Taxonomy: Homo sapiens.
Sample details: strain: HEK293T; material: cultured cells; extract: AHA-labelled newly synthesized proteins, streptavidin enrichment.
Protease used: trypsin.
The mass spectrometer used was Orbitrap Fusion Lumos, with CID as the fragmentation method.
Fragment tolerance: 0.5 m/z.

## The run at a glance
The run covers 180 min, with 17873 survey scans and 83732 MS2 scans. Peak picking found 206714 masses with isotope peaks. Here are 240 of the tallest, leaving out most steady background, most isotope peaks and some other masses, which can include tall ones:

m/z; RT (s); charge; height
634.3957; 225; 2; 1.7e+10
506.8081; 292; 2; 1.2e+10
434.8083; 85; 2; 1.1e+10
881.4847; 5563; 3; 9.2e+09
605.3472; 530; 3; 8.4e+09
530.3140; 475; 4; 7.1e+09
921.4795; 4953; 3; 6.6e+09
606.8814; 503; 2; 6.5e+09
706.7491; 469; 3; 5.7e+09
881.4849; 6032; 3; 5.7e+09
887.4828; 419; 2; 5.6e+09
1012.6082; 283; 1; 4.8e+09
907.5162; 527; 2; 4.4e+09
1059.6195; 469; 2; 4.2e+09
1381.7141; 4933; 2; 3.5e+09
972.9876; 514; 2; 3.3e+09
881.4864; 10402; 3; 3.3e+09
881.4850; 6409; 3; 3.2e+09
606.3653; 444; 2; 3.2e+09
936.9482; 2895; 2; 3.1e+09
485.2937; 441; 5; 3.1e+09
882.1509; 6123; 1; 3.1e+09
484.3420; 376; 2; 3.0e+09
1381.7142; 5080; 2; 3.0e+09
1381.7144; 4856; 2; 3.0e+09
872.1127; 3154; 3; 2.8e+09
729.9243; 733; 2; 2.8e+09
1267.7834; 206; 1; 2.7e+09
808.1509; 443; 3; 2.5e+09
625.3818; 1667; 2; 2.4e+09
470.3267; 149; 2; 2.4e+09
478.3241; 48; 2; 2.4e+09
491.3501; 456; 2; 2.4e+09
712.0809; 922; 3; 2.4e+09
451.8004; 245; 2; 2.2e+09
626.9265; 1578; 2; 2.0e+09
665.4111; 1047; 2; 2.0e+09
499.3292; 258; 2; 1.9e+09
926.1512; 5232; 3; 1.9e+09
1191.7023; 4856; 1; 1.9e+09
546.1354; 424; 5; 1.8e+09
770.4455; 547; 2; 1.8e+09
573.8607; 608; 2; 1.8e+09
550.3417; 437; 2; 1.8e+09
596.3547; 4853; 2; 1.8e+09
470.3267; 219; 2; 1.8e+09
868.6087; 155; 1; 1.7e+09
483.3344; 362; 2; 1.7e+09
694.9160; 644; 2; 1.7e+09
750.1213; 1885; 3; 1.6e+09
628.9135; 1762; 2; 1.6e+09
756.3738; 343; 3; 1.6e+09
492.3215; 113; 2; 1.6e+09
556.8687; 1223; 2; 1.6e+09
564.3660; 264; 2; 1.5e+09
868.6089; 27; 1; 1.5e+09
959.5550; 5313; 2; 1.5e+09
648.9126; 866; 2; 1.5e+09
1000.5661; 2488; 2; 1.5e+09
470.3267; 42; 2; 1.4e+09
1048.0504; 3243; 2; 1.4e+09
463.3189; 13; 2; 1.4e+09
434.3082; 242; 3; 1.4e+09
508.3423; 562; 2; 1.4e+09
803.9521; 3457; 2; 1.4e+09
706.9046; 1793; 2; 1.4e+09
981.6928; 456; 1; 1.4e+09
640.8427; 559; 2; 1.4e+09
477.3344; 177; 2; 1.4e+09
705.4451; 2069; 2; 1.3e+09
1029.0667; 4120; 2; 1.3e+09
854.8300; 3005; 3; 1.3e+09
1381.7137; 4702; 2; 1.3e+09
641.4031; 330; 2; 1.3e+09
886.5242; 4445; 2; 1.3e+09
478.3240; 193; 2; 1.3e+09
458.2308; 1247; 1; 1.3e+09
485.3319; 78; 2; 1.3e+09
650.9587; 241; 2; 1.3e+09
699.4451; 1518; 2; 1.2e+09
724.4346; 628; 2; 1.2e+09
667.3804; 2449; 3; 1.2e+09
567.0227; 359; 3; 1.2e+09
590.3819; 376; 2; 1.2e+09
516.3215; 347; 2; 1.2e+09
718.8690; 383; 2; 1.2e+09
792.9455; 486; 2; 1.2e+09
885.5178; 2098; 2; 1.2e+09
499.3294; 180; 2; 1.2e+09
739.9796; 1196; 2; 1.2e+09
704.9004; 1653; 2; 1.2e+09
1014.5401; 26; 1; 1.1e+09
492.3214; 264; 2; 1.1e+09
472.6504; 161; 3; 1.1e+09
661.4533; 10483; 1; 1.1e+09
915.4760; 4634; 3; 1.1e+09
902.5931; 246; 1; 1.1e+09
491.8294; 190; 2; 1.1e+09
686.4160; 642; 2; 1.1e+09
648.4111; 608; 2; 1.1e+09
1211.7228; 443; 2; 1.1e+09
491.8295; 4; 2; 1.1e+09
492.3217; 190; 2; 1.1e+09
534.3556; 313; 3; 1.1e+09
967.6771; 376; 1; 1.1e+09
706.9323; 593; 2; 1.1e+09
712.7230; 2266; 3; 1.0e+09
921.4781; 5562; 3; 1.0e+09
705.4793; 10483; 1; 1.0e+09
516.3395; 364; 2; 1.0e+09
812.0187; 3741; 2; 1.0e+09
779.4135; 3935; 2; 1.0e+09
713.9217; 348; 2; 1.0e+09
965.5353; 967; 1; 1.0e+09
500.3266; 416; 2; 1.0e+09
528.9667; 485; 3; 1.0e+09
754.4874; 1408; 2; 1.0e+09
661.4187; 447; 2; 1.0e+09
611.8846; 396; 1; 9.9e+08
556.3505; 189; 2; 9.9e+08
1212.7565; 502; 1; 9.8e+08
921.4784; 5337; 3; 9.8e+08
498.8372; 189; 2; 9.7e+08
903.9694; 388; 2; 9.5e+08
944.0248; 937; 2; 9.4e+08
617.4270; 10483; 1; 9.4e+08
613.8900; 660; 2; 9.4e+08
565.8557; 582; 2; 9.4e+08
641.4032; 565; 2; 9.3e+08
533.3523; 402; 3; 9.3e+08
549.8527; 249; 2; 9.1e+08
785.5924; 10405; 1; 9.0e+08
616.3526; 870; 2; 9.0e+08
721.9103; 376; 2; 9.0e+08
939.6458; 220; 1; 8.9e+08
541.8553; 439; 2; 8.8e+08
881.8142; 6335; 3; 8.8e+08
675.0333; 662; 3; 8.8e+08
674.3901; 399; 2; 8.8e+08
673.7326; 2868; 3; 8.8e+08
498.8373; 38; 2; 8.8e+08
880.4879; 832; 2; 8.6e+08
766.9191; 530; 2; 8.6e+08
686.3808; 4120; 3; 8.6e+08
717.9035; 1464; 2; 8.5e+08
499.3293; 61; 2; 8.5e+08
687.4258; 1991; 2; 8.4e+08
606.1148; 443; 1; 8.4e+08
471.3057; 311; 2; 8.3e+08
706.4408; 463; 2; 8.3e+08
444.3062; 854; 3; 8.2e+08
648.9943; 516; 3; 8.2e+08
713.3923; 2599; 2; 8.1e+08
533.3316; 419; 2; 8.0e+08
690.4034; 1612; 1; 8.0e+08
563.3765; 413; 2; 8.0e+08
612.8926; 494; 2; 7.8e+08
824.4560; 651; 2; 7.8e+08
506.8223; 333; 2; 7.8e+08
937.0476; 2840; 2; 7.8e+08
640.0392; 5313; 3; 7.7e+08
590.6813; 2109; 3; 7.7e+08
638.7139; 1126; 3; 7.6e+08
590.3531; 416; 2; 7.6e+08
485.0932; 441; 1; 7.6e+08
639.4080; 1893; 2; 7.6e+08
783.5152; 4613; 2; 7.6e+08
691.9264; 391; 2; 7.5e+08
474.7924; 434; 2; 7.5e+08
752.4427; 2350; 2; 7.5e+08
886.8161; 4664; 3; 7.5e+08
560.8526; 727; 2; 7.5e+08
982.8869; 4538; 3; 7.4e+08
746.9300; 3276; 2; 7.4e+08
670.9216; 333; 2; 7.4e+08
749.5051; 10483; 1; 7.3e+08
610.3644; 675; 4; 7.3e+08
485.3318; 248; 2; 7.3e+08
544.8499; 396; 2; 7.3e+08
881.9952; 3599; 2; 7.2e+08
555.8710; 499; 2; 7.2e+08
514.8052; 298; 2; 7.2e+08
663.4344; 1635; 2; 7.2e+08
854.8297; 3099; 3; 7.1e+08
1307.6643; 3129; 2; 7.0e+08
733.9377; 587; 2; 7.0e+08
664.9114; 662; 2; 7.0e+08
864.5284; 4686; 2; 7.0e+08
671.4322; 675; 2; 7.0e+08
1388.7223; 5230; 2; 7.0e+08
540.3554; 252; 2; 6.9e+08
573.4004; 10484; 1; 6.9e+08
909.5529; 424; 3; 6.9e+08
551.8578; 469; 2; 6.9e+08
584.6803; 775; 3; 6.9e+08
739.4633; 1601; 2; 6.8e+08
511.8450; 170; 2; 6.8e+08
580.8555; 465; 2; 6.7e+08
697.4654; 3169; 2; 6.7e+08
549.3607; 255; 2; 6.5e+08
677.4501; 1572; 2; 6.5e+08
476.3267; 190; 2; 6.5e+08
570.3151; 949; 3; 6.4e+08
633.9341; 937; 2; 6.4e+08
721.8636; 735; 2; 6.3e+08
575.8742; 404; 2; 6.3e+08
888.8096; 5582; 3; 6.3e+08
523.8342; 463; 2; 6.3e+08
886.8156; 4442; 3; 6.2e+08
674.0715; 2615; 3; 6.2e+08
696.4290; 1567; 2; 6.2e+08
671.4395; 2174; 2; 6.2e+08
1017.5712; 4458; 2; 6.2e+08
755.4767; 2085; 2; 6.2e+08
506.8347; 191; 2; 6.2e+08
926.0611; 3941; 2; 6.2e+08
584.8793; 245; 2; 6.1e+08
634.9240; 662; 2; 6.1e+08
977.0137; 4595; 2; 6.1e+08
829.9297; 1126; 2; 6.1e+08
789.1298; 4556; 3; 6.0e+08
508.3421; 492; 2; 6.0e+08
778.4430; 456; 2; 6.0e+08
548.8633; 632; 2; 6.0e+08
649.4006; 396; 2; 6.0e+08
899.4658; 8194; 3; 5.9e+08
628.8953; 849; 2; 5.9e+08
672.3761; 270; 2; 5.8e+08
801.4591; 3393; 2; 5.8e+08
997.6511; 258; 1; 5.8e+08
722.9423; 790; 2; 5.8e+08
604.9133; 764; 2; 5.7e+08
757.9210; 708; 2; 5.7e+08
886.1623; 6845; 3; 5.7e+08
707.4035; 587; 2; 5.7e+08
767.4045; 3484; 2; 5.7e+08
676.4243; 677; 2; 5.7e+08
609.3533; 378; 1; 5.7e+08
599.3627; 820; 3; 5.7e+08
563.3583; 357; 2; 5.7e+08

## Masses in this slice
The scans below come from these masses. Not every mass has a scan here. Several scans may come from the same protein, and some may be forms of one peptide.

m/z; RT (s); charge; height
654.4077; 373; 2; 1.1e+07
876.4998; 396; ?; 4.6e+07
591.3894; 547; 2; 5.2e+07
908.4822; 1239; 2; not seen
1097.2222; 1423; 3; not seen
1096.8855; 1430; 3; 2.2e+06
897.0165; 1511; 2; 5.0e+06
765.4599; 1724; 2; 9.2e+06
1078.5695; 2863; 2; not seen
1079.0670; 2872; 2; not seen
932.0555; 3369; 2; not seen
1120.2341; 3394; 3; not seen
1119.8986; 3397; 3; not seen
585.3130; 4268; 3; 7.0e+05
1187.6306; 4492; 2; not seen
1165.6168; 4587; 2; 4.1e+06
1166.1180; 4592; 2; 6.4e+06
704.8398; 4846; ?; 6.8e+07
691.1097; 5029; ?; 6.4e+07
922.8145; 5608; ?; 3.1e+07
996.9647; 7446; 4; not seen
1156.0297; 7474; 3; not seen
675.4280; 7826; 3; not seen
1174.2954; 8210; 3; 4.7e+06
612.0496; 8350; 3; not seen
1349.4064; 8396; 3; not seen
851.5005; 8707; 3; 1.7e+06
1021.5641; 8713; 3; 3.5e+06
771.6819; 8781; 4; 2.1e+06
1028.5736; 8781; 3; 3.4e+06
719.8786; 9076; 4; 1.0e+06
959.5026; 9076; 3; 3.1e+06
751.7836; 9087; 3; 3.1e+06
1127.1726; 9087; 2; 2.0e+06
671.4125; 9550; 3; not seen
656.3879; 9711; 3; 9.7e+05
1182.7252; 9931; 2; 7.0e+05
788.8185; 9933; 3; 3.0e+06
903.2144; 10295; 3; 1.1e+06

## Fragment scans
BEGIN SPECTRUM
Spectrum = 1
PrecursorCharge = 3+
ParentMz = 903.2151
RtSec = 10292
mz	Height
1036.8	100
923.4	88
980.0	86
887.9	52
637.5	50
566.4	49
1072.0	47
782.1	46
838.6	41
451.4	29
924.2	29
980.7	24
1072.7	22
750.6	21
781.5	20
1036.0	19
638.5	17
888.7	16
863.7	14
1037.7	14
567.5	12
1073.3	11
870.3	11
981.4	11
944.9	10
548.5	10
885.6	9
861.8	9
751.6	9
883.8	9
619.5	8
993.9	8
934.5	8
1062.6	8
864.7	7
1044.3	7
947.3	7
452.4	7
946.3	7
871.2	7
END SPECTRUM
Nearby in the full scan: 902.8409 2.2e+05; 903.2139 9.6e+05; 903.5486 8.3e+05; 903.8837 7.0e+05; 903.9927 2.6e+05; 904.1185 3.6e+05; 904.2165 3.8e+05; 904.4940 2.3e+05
Peaks accounted for: 451.4 [y1], 452.4 [y1 M+1], 548.5 [y2-H2O], 566.4 [y2], 567.5 [y2 M+1], 619.5 [y3-H2O], 637.5 [y3], 638.5 [y3 M+1], 750.6 [y4], 751.6 [y4 M+1], 781.5 [b12²⁺], 863.7 [y5], 864.7 [y5 M+1], 887.9 [b14²⁺], 923.4 [b15²⁺], 934.5 [y6], 944.9 [y15-H2O²⁺], 980.0 [b16²⁺], 1062.6 [b18-H2O²⁺], 1072.0 [b18²⁺]
First choice: (tmtpro)-LVTSPNFVVTQALVALLADK(tmtpro)
Probability: 90%

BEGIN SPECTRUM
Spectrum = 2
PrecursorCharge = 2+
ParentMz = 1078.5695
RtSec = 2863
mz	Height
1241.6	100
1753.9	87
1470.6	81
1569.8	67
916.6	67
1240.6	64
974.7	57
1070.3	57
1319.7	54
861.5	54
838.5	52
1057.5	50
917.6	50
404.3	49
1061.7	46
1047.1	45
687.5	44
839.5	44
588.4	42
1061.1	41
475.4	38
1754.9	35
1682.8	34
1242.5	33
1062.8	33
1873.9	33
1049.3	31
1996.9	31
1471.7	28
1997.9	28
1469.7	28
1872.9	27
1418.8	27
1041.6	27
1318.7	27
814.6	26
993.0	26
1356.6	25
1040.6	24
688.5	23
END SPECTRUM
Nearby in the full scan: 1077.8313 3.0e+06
Peaks accounted for: 404.3 [b1], 475.4 [b2], 588.4 [b3], 687.5 [b4], 688.5 [b4 M+1], 838.5 [y8], 916.6 [b6], 917.6 [b6 M+1], 1040.6 [y10], 1240.6 [y12], 1318.7 [b10], 1469.7 [y14]
First choice: (tmtpro)-VALVNDSLSDVTSTTSSR
Probability: 90%

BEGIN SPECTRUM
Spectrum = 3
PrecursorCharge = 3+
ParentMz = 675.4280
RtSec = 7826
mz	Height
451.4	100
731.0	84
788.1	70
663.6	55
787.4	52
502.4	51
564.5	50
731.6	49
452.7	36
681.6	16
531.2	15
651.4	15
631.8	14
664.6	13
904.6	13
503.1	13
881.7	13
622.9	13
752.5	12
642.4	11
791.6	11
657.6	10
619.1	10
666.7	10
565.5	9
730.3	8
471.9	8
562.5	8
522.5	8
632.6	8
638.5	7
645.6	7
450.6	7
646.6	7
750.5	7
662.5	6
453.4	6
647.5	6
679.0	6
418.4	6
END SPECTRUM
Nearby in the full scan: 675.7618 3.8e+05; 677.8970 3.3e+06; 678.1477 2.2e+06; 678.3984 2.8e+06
Peaks accounted for: 418.4 [b1], 451.4 [y1], 502.4 [b6²⁺], 531.2 [b7²⁺], 564.5 [y2], 565.5 [y2 M+1], 622.9 [b9-H2O²⁺], 631.8 [b9²⁺], 645.6 [y3-H2O], 663.6 [y3], 664.6 [y3 M+1], 681.6 [b10²⁺], 731.0 [b11²⁺], 787.4 [b12²⁺], 791.6 [b4], 904.6 [b5]
First choice: (tmtpro)-LPYLLVGDSVVLK(tmtpro)
Probability: 99%

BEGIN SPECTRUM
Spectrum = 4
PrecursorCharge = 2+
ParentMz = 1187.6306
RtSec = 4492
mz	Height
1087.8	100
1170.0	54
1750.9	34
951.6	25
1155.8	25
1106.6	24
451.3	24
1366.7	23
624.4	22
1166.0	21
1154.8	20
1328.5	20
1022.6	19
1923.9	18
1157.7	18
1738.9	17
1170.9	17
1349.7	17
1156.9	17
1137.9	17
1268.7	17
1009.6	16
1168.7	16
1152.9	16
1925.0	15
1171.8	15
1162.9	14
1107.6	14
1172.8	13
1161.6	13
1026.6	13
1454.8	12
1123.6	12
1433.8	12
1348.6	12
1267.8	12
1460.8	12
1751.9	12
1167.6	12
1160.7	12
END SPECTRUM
Peaks accounted for: 451.3 [y1], 624.4 [b3], 1009.6 [y6-NH3], 1026.6 [y6], 1106.6 [b8], 1107.6 [b8 M+1], 1155.8 [y7], 1156.9 [y7 M+1], 1268.7 [y8], 1348.6 [b10], 1366.7 [y9-NH3], 1454.8 [y10], 1750.9 [y13], 1751.9 [y13 M+1], 1923.9 [b15], 1925.0 [b15 M+1]
First choice: (tmtpro)-SMTPAQADLEFLEN(deam)AK(tmtpro)
Probability: 35%

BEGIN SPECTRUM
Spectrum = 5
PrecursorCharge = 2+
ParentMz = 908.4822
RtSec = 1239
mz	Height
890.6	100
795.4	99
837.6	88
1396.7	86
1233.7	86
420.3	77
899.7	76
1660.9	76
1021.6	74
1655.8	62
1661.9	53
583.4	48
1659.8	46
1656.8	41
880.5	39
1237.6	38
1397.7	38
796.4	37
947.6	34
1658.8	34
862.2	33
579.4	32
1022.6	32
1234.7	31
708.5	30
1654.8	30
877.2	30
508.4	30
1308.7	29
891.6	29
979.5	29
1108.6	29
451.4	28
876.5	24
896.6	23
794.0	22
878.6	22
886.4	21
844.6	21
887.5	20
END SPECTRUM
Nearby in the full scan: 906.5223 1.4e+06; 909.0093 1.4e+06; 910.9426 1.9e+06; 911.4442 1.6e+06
Peaks accounted for: 420.3 [b1], 451.4 [y1], 508.4 [y2], 579.4 [y3], 583.4 [b2], 708.5 [y4], 795.4 [b4], 796.4 [b4 M+1], 837.6 [y5], 899.7 [parent-H2O²⁺], 979.5 [b6], 1021.6 [y7], 1022.6 [y7 M+1], 1108.6 [b7], 1233.7 [y9], 1234.7 [y9 M+1], 1237.6 [b8], 1308.7 [b9], 1396.7 [y10], 1397.7 [y10 M+1]
First choice: (tmtpro)-DYPDLAEEAGK(tmtpro)
Probability: 99%

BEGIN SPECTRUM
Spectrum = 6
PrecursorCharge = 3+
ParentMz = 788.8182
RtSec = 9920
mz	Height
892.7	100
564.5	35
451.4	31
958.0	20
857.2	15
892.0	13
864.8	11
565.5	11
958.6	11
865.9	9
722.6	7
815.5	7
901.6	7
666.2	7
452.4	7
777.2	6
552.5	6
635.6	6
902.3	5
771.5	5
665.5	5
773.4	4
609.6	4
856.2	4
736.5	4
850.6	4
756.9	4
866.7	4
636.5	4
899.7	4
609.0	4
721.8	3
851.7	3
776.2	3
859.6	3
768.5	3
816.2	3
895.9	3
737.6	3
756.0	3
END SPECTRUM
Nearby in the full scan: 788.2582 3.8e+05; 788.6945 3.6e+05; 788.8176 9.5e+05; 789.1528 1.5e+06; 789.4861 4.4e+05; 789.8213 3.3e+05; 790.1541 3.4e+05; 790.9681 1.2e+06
Peaks accounted for: 451.4 [y1], 452.4 [y1 M+1], 564.5 [y2], 565.5 [y2 M+1], 635.6 [y3], 736.5 [y4], 850.6 [b5], 892.0 [b15-H2O²⁺], 958.0 [b16²⁺]
First choice: (tmtpro)-DIFGLGPVLLLDATALK(tmtpro)
Probability: 90%

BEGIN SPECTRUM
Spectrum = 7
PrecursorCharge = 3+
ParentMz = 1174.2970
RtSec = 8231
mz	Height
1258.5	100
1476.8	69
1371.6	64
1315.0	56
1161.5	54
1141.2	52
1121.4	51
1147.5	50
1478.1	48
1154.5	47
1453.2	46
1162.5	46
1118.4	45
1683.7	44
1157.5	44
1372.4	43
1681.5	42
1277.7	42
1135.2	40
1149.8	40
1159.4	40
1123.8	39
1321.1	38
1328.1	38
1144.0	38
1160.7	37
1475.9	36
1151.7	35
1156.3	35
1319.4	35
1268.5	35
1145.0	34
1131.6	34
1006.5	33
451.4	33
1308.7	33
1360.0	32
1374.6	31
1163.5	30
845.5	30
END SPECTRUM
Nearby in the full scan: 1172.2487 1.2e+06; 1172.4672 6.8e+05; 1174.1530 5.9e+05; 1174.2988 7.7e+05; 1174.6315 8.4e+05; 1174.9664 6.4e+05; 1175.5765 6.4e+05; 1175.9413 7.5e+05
Peaks accounted for: 845.5 [b5], 1006.5 [y8], 1121.4 [y9], 1144.0 [b15²⁺], 1258.5 [b17²⁺], 1277.7 [b6], 1315.0 [b18²⁺], 1371.6 [b19²⁺], 1453.2 [b20²⁺]
First choice: (tmtpro)-AVQEIK(tmtpro)PGEEVFTSYIDLLYPTEDR
Probability: 90%

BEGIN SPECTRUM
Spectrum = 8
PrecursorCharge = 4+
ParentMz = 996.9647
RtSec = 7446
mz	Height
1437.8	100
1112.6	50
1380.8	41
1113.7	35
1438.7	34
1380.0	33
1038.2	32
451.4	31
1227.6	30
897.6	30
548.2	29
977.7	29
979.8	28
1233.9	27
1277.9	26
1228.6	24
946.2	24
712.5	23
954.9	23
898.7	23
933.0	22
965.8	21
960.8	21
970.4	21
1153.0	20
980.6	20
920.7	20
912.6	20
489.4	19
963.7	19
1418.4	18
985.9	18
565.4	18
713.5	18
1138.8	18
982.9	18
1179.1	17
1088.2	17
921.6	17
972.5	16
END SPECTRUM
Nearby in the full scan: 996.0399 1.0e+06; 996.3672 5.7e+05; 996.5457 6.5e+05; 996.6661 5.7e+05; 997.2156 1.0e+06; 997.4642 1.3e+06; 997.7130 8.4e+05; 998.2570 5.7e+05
Peaks accounted for: 451.4 [y1], 565.4 [y2], 712.5 [y3], 912.6 [b5], 1038.2 [y15²⁺], 1112.6 [b7], 1113.7 [b7 M+1], 1227.6 [b8], 1228.6 [b8 M+1], 1380.0 [y21²⁺]
First choice: (tmtpro)-VYDETTVDPNDEEVAYDEATDEFASYFNK(tmtpro)
Probability: 90%

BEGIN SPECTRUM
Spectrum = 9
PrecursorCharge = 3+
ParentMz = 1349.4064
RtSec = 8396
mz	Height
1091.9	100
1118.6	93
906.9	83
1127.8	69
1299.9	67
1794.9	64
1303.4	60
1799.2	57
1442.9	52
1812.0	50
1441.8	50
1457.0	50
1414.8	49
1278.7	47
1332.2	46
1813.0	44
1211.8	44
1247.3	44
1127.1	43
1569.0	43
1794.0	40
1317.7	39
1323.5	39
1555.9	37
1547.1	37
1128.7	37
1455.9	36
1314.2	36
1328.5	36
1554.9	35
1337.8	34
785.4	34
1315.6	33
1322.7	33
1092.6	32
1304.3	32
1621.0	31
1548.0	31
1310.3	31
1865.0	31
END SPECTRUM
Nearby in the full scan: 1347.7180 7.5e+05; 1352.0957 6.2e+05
Peaks accounted for: 1091.9 [b14²⁺], 1127.1 [b15²⁺], 1278.7 [y8], 1303.4 [b19²⁺], 1441.8 [y9], 1442.9 [y9 M+1], 1455.9 [b7], 1554.9 [y10], 1555.9 [b23²⁺], 1569.0 [b8], 1794.0 [y13], 1812.0 [b10], 1813.0 [b10 M+1], 1865.0 [y14]
First choice: (tmtpro)-YIK(tmtpro)DDVILNEPSADAPAALYQTIEENIK(tmtpro)
Probability: 90%

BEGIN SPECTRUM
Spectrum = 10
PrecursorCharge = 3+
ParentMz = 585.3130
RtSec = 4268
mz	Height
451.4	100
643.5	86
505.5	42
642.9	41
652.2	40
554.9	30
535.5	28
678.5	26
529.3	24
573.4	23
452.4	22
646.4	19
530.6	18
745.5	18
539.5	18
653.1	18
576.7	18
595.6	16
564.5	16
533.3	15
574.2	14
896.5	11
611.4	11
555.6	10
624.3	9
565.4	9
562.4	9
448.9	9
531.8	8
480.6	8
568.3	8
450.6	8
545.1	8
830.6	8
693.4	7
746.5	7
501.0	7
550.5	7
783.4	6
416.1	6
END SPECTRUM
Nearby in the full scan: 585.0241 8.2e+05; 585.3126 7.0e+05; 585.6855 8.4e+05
Peaks accounted for: 505.5 [b6²⁺], 533.3 [y4], 554.9 [b7²⁺], 611.4 [b8²⁺], 646.4 [y5], 745.5 [y6], 746.5 [y6 M+1], 783.4 [b4], 896.5 [b5]
First choice: (tmtpro)-DFTDLIVINEDR
Probability: 90%

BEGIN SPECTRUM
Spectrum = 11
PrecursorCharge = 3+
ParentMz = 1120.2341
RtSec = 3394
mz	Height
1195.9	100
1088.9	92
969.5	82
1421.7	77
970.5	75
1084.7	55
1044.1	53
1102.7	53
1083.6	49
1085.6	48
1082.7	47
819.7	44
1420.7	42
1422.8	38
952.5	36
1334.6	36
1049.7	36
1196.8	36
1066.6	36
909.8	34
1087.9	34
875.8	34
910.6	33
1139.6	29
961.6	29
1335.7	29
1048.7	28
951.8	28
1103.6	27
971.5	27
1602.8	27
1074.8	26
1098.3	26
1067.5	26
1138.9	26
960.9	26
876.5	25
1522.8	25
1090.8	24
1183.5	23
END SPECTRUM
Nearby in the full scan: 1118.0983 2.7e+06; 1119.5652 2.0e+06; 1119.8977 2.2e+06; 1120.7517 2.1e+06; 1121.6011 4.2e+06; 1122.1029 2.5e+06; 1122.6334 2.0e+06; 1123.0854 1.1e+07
Peaks accounted for: 875.8 [b13²⁺], 969.5 [y9 or b6], 1066.6 [b7-H2O], 1067.5 [b7-H2O M+1], 1082.7 [y10], 1084.7 [b7], 1085.6 [b7 M+1], 1087.9 [y20²⁺], 1138.9 [b18²⁺], 1183.5 [b8], 1420.7 [y13]
First choice: (tmtpro)-ASEYITDVHSNDLSTPQILPSNEGVNPR isolated at M+1
Probability: 25%
Other candidates: (tmtpro)-ASEYITDVHSN(deam)DLSTPQILPSNEGVNPR, probability 25%; (tmtpro)-ASEYITDVHSNDLSTPQILPSN(deam)EGVNPR, probability 15%; (tmtpro)-ASEYITDVHSNDLSTPQILPSNEGVN(deam)PR, probability 10%

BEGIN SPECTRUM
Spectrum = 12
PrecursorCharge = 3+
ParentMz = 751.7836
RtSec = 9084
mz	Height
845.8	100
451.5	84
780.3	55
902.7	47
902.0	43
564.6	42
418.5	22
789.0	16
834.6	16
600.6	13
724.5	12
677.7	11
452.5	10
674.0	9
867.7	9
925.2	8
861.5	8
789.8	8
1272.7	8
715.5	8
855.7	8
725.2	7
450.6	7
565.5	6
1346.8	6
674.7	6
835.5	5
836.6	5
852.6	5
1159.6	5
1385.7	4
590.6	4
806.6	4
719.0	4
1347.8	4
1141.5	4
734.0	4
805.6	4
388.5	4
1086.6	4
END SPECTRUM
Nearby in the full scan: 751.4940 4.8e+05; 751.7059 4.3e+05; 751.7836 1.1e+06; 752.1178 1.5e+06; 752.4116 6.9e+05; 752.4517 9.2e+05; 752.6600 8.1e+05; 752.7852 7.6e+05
Peaks accounted for: 418.5 [b1], 451.5 [y1], 452.5 [y1 M+1], 564.6 [y2], 565.5 [y2 M+1], 600.6 [b8²⁺], 674.0 [b9²⁺], 677.7 [y3], 715.5 [b10-H2O²⁺], 724.5 [b10²⁺], 780.3 [b11-H2O²⁺], 789.0 [b11²⁺], 845.8 [b12²⁺], 855.7 [b5], 902.0 [b13²⁺], 1346.8 [b9], 1347.8 [b9 M+1]
First choice: (tmtpro)-IPQVLSQEFTELLK(tmtpro)
Probability: 99%

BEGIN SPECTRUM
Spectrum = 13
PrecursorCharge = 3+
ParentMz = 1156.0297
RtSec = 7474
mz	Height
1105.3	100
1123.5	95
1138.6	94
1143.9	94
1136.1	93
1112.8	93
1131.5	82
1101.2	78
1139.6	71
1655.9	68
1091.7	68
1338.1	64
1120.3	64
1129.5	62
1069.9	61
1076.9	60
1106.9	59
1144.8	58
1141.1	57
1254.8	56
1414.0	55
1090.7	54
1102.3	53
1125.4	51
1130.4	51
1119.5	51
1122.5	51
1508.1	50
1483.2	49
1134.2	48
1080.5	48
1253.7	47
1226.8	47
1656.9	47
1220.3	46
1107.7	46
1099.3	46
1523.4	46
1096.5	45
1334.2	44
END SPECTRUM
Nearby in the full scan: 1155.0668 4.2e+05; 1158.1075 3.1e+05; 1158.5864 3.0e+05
Peaks accounted for: 1076.9 [b13²⁺], 1105.3 [b14²⁺], 1106.9 [y15²⁺], 1138.6 [b7], 1139.6 [b7 M+1], 1143.9 [y8], 1144.8 [y8 M+1], 1253.7 [b8], 1508.1 [b22²⁺]
First choice: (tmtpro)-NELHNLLDK(tmtpro)PQLQGIPVLVLGNK(tmtpro) isolated at M+1
Probability: 45%

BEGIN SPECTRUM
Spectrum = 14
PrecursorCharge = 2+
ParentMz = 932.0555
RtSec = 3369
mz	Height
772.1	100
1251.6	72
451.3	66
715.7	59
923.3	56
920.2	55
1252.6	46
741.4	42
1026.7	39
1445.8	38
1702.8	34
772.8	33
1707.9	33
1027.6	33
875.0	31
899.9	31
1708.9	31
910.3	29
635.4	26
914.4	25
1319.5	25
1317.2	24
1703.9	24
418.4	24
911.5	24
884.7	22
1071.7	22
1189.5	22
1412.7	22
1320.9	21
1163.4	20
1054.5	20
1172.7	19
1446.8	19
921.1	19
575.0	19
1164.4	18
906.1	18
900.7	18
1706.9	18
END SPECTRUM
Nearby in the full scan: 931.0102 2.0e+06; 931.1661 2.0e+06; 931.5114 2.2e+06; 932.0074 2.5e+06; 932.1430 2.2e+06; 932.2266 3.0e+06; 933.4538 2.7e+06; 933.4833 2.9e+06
Peaks accounted for: 418.4 [b1], 451.3 [y1], 575.0 [y7²⁺], 715.7 [b4], 923.3 [parent-H2O²⁺], 1412.7 [b10], 1445.8 [y10], 1446.8 [y10 M+1]
First choice: (tmtpro)-LPAEDEVLLQK(tmtpro)
Probability: 40%

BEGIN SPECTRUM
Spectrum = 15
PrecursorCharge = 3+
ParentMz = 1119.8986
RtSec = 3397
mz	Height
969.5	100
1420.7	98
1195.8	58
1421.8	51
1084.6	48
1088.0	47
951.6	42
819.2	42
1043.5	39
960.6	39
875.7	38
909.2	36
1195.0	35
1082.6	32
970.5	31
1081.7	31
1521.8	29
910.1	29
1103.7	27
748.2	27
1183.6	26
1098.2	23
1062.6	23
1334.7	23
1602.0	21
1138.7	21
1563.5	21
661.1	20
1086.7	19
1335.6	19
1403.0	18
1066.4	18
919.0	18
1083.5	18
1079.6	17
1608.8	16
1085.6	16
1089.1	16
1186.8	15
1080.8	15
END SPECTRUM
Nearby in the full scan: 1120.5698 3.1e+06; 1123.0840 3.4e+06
Peaks accounted for: 661.1 [b9²⁺], 819.2 [b12²⁺], 875.7 [b13²⁺], 919.0 [y17²⁺ or b14²⁺], 960.6 [b15-H2O²⁺], 969.5 [y9 or b6], 1082.6 [y10], 1083.5 [y10 M+1], 1084.6 [b7], 1085.6 [b7 M+1], 1088.0 [y20²⁺], 1138.7 [b18²⁺], 1183.6 [b8], 1195.0 [y22²⁺ or b19²⁺], 1420.7 [y13], 1421.8 [y13 M+1], 1521.8 [b11 or y14], 1608.8 [y15]
First choice: (tmtpro)-ASEYITDVHSNDLSTPQILPSNEGVNPR
Probability: 90%

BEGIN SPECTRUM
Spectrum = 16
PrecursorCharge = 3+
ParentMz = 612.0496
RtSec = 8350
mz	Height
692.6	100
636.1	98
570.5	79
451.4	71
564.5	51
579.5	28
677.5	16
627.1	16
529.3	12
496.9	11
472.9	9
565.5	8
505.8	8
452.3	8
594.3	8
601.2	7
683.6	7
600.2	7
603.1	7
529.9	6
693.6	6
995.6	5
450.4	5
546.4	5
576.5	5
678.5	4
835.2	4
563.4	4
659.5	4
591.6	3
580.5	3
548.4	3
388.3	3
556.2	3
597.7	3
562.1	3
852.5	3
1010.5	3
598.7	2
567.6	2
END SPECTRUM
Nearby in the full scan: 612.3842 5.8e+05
Peaks accounted for: 451.4 [y1], 452.3 [y1 M+1], 496.9 [b7-H2O²⁺], 505.8 [b7²⁺], 546.4 [y2-H2O], 548.4 [y7²⁺], 564.5 [y2], 565.5 [y2 M+1], 570.5 [b8-H2O²⁺], 579.5 [b8²⁺], 627.1 [b9-H2O²⁺], 636.1 [b9²⁺], 659.5 [y3-H2O], 677.5 [y3], 678.5 [y3 M+1], 692.6 [b10²⁺], 852.5 [b5], 1010.5 [b7]
First choice: (tmtpro)-SLSFLGTFILK(tmtpro)
Probability: 99%

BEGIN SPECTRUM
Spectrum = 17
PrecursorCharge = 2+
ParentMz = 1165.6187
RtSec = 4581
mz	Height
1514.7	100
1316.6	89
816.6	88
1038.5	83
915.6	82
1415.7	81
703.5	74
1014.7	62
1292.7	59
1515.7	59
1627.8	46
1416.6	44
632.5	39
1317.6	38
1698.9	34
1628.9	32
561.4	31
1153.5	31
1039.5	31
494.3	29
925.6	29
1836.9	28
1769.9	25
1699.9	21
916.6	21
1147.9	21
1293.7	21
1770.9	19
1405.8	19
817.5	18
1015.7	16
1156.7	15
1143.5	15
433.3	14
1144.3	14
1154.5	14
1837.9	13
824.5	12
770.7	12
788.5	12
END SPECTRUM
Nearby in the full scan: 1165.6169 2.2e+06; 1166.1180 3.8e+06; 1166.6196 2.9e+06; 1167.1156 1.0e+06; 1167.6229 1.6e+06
Peaks accounted for: 433.3 [b2], 494.3 [y4], 561.4 [b3], 632.5 [b4], 703.5 [b5], 788.5 [a6], 816.6 [b6], 817.5 [b6 M+1], 824.5 [y7], 915.6 [b7], 916.6 [b7 M+1], 925.6 [y8], 1014.7 [b8], 1015.7 [b8 M+1], 1038.5 [y9], 1039.5 [y9 M+1], 1153.5 [y10], 1154.5 [y10 M+1], 1156.7 [parent-H2O²⁺], 1292.7 [b10], 1293.7 [b10 M+1], 1316.6 [y11], 1317.6 [y11 M+1], 1405.8 [b11], 1415.7 [y12], 1416.6 [y12 M+1], 1514.7 [y13], 1515.7 [y13 M+1], 1627.8 [y14], 1628.9 [y14 M+1], 1698.9 [y15], 1699.9 [y15 M+1], 1769.9 [y16], 1770.9 [y16 M+1], 1836.9 [b15], 1837.9 [b15 M+1]
First choice: (tmtpro)-GAQAAIVVYDITNTDTFAR
Probability: 99%

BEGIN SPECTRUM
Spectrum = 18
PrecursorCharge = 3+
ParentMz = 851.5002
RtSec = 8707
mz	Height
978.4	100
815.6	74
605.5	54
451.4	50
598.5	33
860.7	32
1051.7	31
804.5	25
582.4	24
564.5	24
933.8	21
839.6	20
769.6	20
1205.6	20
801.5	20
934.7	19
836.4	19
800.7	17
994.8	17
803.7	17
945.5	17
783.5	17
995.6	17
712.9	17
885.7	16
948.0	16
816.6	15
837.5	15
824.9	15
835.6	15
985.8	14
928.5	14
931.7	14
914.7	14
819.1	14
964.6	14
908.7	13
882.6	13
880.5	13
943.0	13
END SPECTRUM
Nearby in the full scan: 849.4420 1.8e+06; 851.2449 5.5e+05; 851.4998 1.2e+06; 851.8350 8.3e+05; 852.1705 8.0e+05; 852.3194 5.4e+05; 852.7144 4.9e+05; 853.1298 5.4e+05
Peaks accounted for: 451.4 [y1], 605.5 [y3], 712.9 [b10²⁺], 769.6 [b11²⁺], 801.5 [y12-H2O²⁺], 815.6 [y5], 816.6 [y5 M+1], 860.7 [b13-H2O²⁺], 928.5 [y6], 931.7 [y14²⁺], 933.8 [b6], 1051.7 [b17²⁺]
First choice: (tmtpro)-VSVTLETFQDLSLPIPGK(tmtpro)
Probability: 90%

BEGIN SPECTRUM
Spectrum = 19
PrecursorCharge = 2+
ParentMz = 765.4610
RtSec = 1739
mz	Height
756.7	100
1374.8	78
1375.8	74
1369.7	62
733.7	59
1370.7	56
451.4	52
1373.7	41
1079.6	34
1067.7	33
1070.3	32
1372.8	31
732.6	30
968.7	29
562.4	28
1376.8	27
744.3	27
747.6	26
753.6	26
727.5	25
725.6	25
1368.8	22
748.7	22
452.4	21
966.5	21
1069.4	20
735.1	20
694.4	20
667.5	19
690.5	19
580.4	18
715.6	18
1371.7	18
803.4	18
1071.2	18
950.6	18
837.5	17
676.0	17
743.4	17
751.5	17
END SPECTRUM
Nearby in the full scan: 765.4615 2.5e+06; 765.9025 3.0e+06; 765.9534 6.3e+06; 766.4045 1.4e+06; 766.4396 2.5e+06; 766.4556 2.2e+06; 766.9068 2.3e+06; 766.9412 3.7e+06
Peaks accounted for: 451.4 [y1], 452.4 [y1 M+1], 562.4 [b3], 580.4 [y2], 690.5 [b4], 727.5 [y3], 756.7 [parent-H2O²⁺], 803.4 [b5], 950.6 [b6], 968.7 [y5], 1067.7 [y6], 1079.6 [b7]
First choice: (tmtpro)-SAVQLFEK(tmtpro)
Probability: 99%

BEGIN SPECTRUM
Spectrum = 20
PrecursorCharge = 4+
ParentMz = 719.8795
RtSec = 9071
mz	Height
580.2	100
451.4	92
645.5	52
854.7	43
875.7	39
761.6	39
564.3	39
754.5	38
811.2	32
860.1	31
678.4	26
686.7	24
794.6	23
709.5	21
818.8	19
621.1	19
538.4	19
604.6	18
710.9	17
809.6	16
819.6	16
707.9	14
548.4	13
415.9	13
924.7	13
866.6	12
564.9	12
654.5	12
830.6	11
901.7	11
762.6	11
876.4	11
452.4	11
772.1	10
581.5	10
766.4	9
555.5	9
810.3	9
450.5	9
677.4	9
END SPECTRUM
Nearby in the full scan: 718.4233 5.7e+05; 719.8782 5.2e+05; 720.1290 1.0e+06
Peaks accounted for: 451.4 [y1], 452.4 [y1 M+1], 564.3 [y7²⁺], 580.2 [y2], 604.6 [b3], 621.1 [y8²⁺], 678.4 [y9²⁺], 709.5 [y3], 710.9 [b10²⁺], 761.6 [b11²⁺], 794.6 [y11²⁺], 830.6 [b5], 860.1 [y12²⁺], 875.7 [b13²⁺], 901.7 [b6], 924.7 [y13²⁺]
First choice: (tmtpro)-AVEILAQEMMTDLPSSFEEK(tmtpro)
Probability: 99%

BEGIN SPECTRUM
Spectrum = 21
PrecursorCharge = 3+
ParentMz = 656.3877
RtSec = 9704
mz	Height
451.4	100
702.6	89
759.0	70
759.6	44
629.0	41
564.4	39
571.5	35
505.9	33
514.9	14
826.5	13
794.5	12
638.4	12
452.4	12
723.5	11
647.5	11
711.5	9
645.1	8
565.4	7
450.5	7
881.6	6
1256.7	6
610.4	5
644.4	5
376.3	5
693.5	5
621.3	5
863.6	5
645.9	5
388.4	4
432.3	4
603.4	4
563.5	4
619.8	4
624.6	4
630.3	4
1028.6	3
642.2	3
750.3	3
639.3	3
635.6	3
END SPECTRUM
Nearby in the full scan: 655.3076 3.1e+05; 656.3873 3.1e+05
Peaks accounted for: 432.3 [b6-H2O²⁺], 451.4 [y1], 452.4 [y1 M+1], 505.9 [b7-H2O²⁺], 514.9 [b7²⁺], 564.4 [y2], 565.4 [y2 M+1], 571.5 [b8²⁺], 610.4 [b3], 619.8 [b9-H2O²⁺], 629.0 [b9²⁺], 702.6 [b10²⁺], 711.5 [y3], 723.5 [b4], 759.0 [b11²⁺], 794.5 [b5], 826.5 [y4], 863.6 [b6-H2O], 881.6 [b6], 1028.6 [b7], 1256.7 [b9]
First choice: (tmtpro)-TGFIASFLDFLK(tmtpro)
Probability: 99%

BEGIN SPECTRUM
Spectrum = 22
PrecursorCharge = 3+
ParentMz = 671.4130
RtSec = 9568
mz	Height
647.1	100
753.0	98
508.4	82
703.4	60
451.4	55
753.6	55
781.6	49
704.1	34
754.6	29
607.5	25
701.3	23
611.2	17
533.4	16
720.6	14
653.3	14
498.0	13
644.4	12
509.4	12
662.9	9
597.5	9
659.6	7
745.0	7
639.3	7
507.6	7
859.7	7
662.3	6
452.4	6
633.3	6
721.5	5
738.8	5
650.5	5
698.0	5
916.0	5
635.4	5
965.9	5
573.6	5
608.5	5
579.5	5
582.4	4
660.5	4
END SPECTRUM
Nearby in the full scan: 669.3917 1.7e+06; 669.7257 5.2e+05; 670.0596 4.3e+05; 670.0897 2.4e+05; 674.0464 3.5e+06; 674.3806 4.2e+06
Peaks accounted for: 451.4 [y1], 452.4 [y1 M+1], 498.0 [b6²⁺], 508.4 [y2], 509.4 [y2 M+1], 533.4 [b7²⁺], 597.5 [b8²⁺], 607.5 [y3], 608.5 [y3 M+1], 647.1 [b9²⁺], 703.4 [b10²⁺], 720.6 [y4], 721.5 [y4 M+1], 753.0 [b11²⁺], 781.6 [b12²⁺]
First choice: (tmtpro)-NVVMFVAQVLVGK(tmtpro)
Probability: 99%

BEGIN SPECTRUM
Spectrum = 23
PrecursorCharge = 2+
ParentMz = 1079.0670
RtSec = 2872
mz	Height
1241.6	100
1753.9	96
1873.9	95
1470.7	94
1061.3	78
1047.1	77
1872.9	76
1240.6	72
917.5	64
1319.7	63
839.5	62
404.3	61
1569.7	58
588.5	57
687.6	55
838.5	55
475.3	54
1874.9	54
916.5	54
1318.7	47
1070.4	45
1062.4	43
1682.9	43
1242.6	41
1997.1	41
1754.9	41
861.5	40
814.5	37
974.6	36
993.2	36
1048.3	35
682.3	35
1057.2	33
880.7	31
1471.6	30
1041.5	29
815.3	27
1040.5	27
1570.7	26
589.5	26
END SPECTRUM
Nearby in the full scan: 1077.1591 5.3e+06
Peaks accounted for: 404.3 [b1], 475.3 [b2], 588.5 [b3], 589.5 [b3 M+1], 687.6 [b4], 838.5 [y8], 917.5 [b6], 1040.5 [y10], 1070.4 [parent-H2O²⁺], 1240.6 [y12], 1319.7 [b10], 1470.7 [y14], 1471.6 [y14 M+1], 1569.7 [y15], 1570.7 [y15 M+1], 1682.9 [y16], 1753.9 [y17], 1754.9 [y17 M+1]
First choice: (tmtpro)-VALVN(deam)DSLSDVTSTTSSR
Probability: 35%

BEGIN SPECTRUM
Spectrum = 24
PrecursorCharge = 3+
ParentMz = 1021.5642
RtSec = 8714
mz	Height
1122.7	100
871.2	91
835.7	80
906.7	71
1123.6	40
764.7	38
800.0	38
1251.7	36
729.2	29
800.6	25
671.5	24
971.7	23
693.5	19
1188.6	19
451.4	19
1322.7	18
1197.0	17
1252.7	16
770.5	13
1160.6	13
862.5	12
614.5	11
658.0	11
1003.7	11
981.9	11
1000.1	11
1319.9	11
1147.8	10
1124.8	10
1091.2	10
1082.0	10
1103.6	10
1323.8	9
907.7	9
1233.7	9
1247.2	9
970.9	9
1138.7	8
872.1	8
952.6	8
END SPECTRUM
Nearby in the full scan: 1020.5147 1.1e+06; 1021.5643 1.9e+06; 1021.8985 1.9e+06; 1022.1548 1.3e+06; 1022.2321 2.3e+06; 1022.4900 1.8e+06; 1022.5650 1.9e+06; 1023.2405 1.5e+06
Peaks accounted for: 451.4 [y1], 693.5 [b14²⁺], 729.2 [b15²⁺], 764.7 [b16²⁺], 800.0 [b17²⁺], 835.7 [b18²⁺], 862.5 [y6], 871.2 [b19²⁺], 906.7 [b20²⁺], 970.9 [b21²⁺], 981.9 [y19²⁺], 1122.7 [y8], 1123.6 [y8 M+1], 1233.7 [y9-H2O or b26-H2O²⁺], 1251.7 [y9], 1252.7 [y9 M+1], 1322.7 [y10], 1323.8 [y10 M+1]
First choice: (tmtpro)-EAAAAAAAAVAAAAAAAAAAEPYPVSGAK(tmtpro)
Probability: 60%

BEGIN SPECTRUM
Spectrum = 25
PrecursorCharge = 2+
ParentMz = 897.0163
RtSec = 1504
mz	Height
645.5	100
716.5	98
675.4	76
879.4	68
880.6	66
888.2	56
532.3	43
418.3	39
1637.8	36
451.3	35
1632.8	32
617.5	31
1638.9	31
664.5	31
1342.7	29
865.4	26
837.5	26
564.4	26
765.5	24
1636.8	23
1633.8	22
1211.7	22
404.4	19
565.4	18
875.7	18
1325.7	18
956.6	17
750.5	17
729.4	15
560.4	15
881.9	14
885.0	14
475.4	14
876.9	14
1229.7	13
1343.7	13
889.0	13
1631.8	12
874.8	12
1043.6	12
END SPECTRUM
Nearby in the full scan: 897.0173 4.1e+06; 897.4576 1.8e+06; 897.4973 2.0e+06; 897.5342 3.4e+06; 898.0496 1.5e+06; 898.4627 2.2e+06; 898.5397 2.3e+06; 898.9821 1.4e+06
Peaks accounted for: 451.3 [y1], 564.4 [y2], 645.5 [y3-H2O], 750.5 [y4], 837.5 [y5], 888.2 [parent-H2O²⁺], 956.6 [b6], 1043.6 [b7], 1211.7 [y9 or b9-H2O], 1229.7 [b9], 1325.7 [y10], 1342.7 [b10], 1343.7 [b10 M+1]
First choice: (tmtpro)-YNSSSISSVLK(tmtpro)
Probability: 99%

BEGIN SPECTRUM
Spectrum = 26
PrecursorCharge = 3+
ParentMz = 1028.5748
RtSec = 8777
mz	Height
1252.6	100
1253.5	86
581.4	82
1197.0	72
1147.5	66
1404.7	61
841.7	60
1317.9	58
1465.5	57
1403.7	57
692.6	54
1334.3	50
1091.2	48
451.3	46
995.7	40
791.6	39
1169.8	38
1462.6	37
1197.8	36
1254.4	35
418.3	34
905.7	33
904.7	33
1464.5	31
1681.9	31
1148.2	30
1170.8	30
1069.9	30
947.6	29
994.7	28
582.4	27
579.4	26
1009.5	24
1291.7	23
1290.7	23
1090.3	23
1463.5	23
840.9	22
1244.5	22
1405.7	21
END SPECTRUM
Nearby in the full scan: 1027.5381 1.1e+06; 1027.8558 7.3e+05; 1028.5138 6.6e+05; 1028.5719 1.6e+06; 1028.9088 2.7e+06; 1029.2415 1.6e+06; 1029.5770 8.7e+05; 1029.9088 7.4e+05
Peaks accounted for: 418.3 [b1], 451.3 [y1], 579.4 [y2], 581.4 [b2], 582.4 [b2 M+1], 692.6 [y3], 791.6 [y4], 840.9 [y11²⁺], 904.7 [y5], 947.6 [b6], 1090.3 [b16²⁺], 1147.5 [b17²⁺], 1169.8 [y7], 1170.8 [y7 M+1], 1197.0 [b18²⁺], 1244.5 [b19-H2O²⁺], 1252.6 [y19²⁺], 1290.7 [b9], 1291.7 [b9 M+1], 1403.7 [b10], 1404.7 [b10 M+1]
First choice: (tmtpro)-LYPPGDVDEIPEWVHQLVIQK(tmtpro)
Probability: 99%

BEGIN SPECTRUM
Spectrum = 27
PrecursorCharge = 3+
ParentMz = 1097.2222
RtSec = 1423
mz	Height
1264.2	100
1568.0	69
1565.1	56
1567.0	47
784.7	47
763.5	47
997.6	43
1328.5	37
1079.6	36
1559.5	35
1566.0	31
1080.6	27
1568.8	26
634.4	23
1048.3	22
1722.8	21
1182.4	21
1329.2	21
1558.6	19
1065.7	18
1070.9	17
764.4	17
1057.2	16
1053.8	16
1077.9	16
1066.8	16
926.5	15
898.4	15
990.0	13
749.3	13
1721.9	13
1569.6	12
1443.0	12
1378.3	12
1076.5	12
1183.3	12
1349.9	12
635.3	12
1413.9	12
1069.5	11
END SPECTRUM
Peaks accounted for: 634.4 [y6], 635.3 [y6 M+1], 749.3 [y7], 763.5 [b5], 764.4 [b5 M+1], 784.7 [y11²⁺], 926.5 [b6], 1077.9 [y16²⁺], 1264.2 [y19²⁺], 1328.5 [b18²⁺], 1378.3 [b19²⁺], 1413.9 [b20²⁺], 1443.0 [y23²⁺], 1558.6 [b23²⁺], 1568.0 [y11], 1722.8 [b13]
First choice: (tmtpro)-TGQGDYPLNN(deam)ELDK(tmtpro)EQEDVASTTR
Probability: 40%
Other candidates: (tmtpro)-TGQGDYPLN(deam)NELDK(tmtpro)EQEDVASTTR, probability 25%; (tmtpro)-TGQGDYPLNNELDK(tmtpro)EQ(deam)EDVASTTR, probability 15%; (tmtpro)-TGQGDYPLNNELDK(tmtpro)EQEDVASTTR isolated at M+1, probability 15%

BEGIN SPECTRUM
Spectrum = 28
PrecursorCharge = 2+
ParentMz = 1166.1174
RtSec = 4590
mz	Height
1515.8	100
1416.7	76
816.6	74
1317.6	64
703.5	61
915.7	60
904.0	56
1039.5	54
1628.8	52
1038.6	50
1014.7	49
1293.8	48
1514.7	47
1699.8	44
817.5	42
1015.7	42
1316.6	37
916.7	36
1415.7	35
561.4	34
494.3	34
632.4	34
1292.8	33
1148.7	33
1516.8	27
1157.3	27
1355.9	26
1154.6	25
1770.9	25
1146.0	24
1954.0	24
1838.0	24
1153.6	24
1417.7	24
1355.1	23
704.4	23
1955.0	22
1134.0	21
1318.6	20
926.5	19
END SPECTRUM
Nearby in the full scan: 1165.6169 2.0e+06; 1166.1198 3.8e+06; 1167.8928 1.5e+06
Compared with scan 17, the neutral mass is about 1.00 Da heavier. The peaks in common include that scan's b3, b4, b5, b6, b7, b8, b10 and y4.
Peaks accounted for: 494.3 [y4], 561.4 [b3], 632.4 [b4], 703.5 [b5], 704.4 [b5 M+1], 816.6 [b6], 817.5 [b6 M+1], 915.7 [b7], 916.7 [b7 M+1], 926.5 [y8], 1014.7 [b8], 1039.5 [y9], 1154.6 [y10], 1157.3 [parent-H2O²⁺], 1292.8 [b10], 1317.6 [y11], 1318.6 [y11 M+1], 1416.7 [y12], 1417.7 [y12 M+1], 1515.8 [y13], 1516.8 [y13 M+1], 1628.8 [y14], 1699.8 [y15], 1770.9 [y16], 1838.0 [b15]
First choice: (tmtpro)-GAQAAIVVYDITN(deam)TDTFAR
Probability: 85%

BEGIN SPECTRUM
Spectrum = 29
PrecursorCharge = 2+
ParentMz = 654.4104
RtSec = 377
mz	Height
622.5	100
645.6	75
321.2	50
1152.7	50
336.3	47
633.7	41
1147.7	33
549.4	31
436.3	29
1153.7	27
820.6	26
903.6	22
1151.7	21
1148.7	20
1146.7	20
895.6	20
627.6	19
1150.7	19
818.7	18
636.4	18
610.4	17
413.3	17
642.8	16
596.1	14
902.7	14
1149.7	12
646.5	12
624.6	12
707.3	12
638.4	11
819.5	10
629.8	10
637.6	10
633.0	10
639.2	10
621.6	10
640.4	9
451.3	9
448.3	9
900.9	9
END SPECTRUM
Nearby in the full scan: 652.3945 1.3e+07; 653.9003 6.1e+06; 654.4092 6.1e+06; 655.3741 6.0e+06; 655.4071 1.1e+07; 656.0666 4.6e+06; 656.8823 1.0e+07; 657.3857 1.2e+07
Peaks accounted for: 413.3 [y4], 596.1 [b6²⁺], 645.6 [parent-H2O²⁺], 895.6 [b3]
First choice: (tmtpro)-K(tmtpro)ASPPTV
Probability: 60%

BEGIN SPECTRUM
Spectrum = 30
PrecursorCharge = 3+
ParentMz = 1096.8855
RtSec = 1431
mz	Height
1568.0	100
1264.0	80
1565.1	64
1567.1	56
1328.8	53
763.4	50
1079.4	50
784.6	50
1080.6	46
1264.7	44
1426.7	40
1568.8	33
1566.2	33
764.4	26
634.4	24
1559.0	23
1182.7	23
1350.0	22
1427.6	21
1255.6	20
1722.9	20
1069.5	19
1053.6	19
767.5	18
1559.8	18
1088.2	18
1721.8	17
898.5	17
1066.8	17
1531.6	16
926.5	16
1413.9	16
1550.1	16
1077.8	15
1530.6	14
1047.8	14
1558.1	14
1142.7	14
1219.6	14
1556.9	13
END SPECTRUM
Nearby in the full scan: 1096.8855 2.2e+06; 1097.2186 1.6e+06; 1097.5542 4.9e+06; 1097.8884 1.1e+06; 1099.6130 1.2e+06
Peaks accounted for: 634.4 [y6], 763.4 [b5], 764.4 [b5 M+1], 784.6 [y11²⁺], 898.5 [y13²⁺ or a6], 926.5 [b6], 1077.8 [b14²⁺], 1264.0 [y19²⁺], 1350.0 [y21²⁺], 1413.9 [y22²⁺], 1568.0 [y11], 1568.8 [y11 M+1], 1721.8 [b13], 1722.9 [b13 M+1]
First choice: (tmtpro)-TGQGDYPLNNELDK(tmtpro)EQEDVASTTR
Probability: 90%

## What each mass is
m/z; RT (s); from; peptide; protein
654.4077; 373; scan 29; (tmtpro)-K(tmtpro)ASPPTV (uncertain); -
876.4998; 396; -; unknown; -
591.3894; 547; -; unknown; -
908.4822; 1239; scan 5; (tmtpro)-DYPDLAEEAGK(tmtpro); SCP2
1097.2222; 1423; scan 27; (tmtpro)-TGQGDYPLNN(deam)ELDK(tmtpro)EQEDVASTTR (modification uncertain); UFL1
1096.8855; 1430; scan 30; (tmtpro)-TGQGDYPLNNELDK(tmtpro)EQEDVASTTR; UFL1
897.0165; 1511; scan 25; (tmtpro)-YNSSSISSVLK(tmtpro); FXR2
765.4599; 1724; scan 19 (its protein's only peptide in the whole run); (tmtpro)-SAVQLFEK(tmtpro); CEPT1 (rests on one peptide)
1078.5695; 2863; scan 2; (tmtpro)-VALVNDSLSDVTSTTSSR; ZC3HAV1
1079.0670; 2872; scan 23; (tmtpro)-VALVN(deam)DSLSDVTSTTSSR (only a guess); ZC3HAV1, if the peptide is right
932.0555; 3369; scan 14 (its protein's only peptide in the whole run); (tmtpro)-LPAEDEVLLQK(tmtpro) (only a guess); PPP2R3C, if the peptide is right (rests on one peptide)
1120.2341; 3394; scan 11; (tmtpro)-ASEYITDVHSNDLSTPQILPSNEGVNPR isolated at M+1 (only a guess); USP33, if the peptide is right
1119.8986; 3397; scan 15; (tmtpro)-ASEYITDVHSNDLSTPQILPSNEGVNPR; USP33
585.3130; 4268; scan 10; (tmtpro)-DFTDLIVINEDR; RPF1
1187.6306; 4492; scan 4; (tmtpro)-SMTPAQADLEFLEN(deam)AK(tmtpro) (only a guess); EPB41, if the peptide is right
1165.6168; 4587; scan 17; (tmtpro)-GAQAAIVVYDITNTDTFAR; RAB5C
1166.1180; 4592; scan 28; (tmtpro)-GAQAAIVVYDITN(deam)TDTFAR; RAB5C
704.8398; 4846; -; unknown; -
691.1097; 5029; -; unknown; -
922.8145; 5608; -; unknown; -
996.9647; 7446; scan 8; (tmtpro)-VYDETTVDPNDEEVAYDEATDEFASYFNK(tmtpro); RPF1
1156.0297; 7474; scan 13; (tmtpro)-NELHNLLDK(tmtpro)PQLQGIPVLVLGNK(tmtpro) isolated at M+1 (only a guess); ARL8B (or a close relative), if the peptide is right
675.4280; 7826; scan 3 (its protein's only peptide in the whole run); (tmtpro)-LPYLLVGDSVVLK(tmtpro); POGLUT2 (rests on one peptide)
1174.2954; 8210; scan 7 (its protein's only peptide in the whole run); (tmtpro)-AVQEIK(tmtpro)PGEEVFTSYIDLLYPTEDR; SMYD2 (rests on one peptide)
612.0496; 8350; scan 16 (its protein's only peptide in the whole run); (tmtpro)-SLSFLGTFILK(tmtpro); DPAGT1 (rests on one peptide)
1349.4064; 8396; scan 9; (tmtpro)-YIK(tmtpro)DDVILNEPSADAPAALYQTIEENIK(tmtpro); ITM2B
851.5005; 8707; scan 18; (tmtpro)-VSVTLETFQDLSLPIPGK(tmtpro); USP33
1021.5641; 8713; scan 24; (tmtpro)-EAAAAAAAAVAAAAAAAAAAEPYPVSGAK(tmtpro) (uncertain); ALKBH5, if the peptide is right
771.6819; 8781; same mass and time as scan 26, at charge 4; (tmtpro)-LYPPGDVDEIPEWVHQLVIQK(tmtpro); ALKBH5
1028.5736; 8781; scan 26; (tmtpro)-LYPPGDVDEIPEWVHQLVIQK(tmtpro); ALKBH5
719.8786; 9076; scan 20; (tmtpro)-AVEILAQEMMTDLPSSFEEK(tmtpro); SCP2
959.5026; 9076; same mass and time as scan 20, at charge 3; (tmtpro)-AVEILAQEMMTDLPSSFEEK(tmtpro); SCP2
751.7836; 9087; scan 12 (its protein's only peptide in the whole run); (tmtpro)-IPQVLSQEFTELLK(tmtpro); WEE1 (rests on one peptide)
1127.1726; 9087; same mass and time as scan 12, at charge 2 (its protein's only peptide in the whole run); (tmtpro)-IPQVLSQEFTELLK(tmtpro); WEE1 (rests on one peptide)
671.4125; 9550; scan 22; (tmtpro)-NVVMFVAQVLVGK(tmtpro); ZC3HAV1
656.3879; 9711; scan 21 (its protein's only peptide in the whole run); (tmtpro)-TGFIASFLDFLK(tmtpro); QSER1 (rests on one peptide)
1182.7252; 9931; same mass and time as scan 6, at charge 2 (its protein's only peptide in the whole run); (tmtpro)-DIFGLGPVLLLDATALK(tmtpro); IFRD2 (rests on one peptide)
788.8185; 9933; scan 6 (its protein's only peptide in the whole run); (tmtpro)-DIFGLGPVLLLDATALK(tmtpro); IFRD2 (rests on one peptide)
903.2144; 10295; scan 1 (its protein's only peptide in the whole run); (tmtpro)-LVTSPNFVVTQALVALLADK(tmtpro); HERC1 (rests on one peptide)

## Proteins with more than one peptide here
- Scans 2 and 22: 2 peptides of Zinc finger CCCH-type antiviral protein 1 (ZC3HAV1, Q7Z2W4). These scans cover residues 486-503 and 837-849 of its 902 residues. Scan 23 may belong here too.
- Scans 5 and 20: 2 peptides of Sterol carrier protein 2 (SCP2, P22307). These scans cover residues 34-44 and 251-270 of its 547 residues.
- Scans 8 and 10: 2 peptides of Ribosome production factor 1 (RPF1, Q9H9Y2). These scans cover residues 110-138 and 191-202 of its 349 residues.
- Scans 15 and 18: 2 peptides of Ubiquitin carboxyl-terminal hydrolase 33 (USP33, Q8TEY7). These scans cover residues 408-435 and 495-512 of its 942 residues. Scan 11 may belong here too.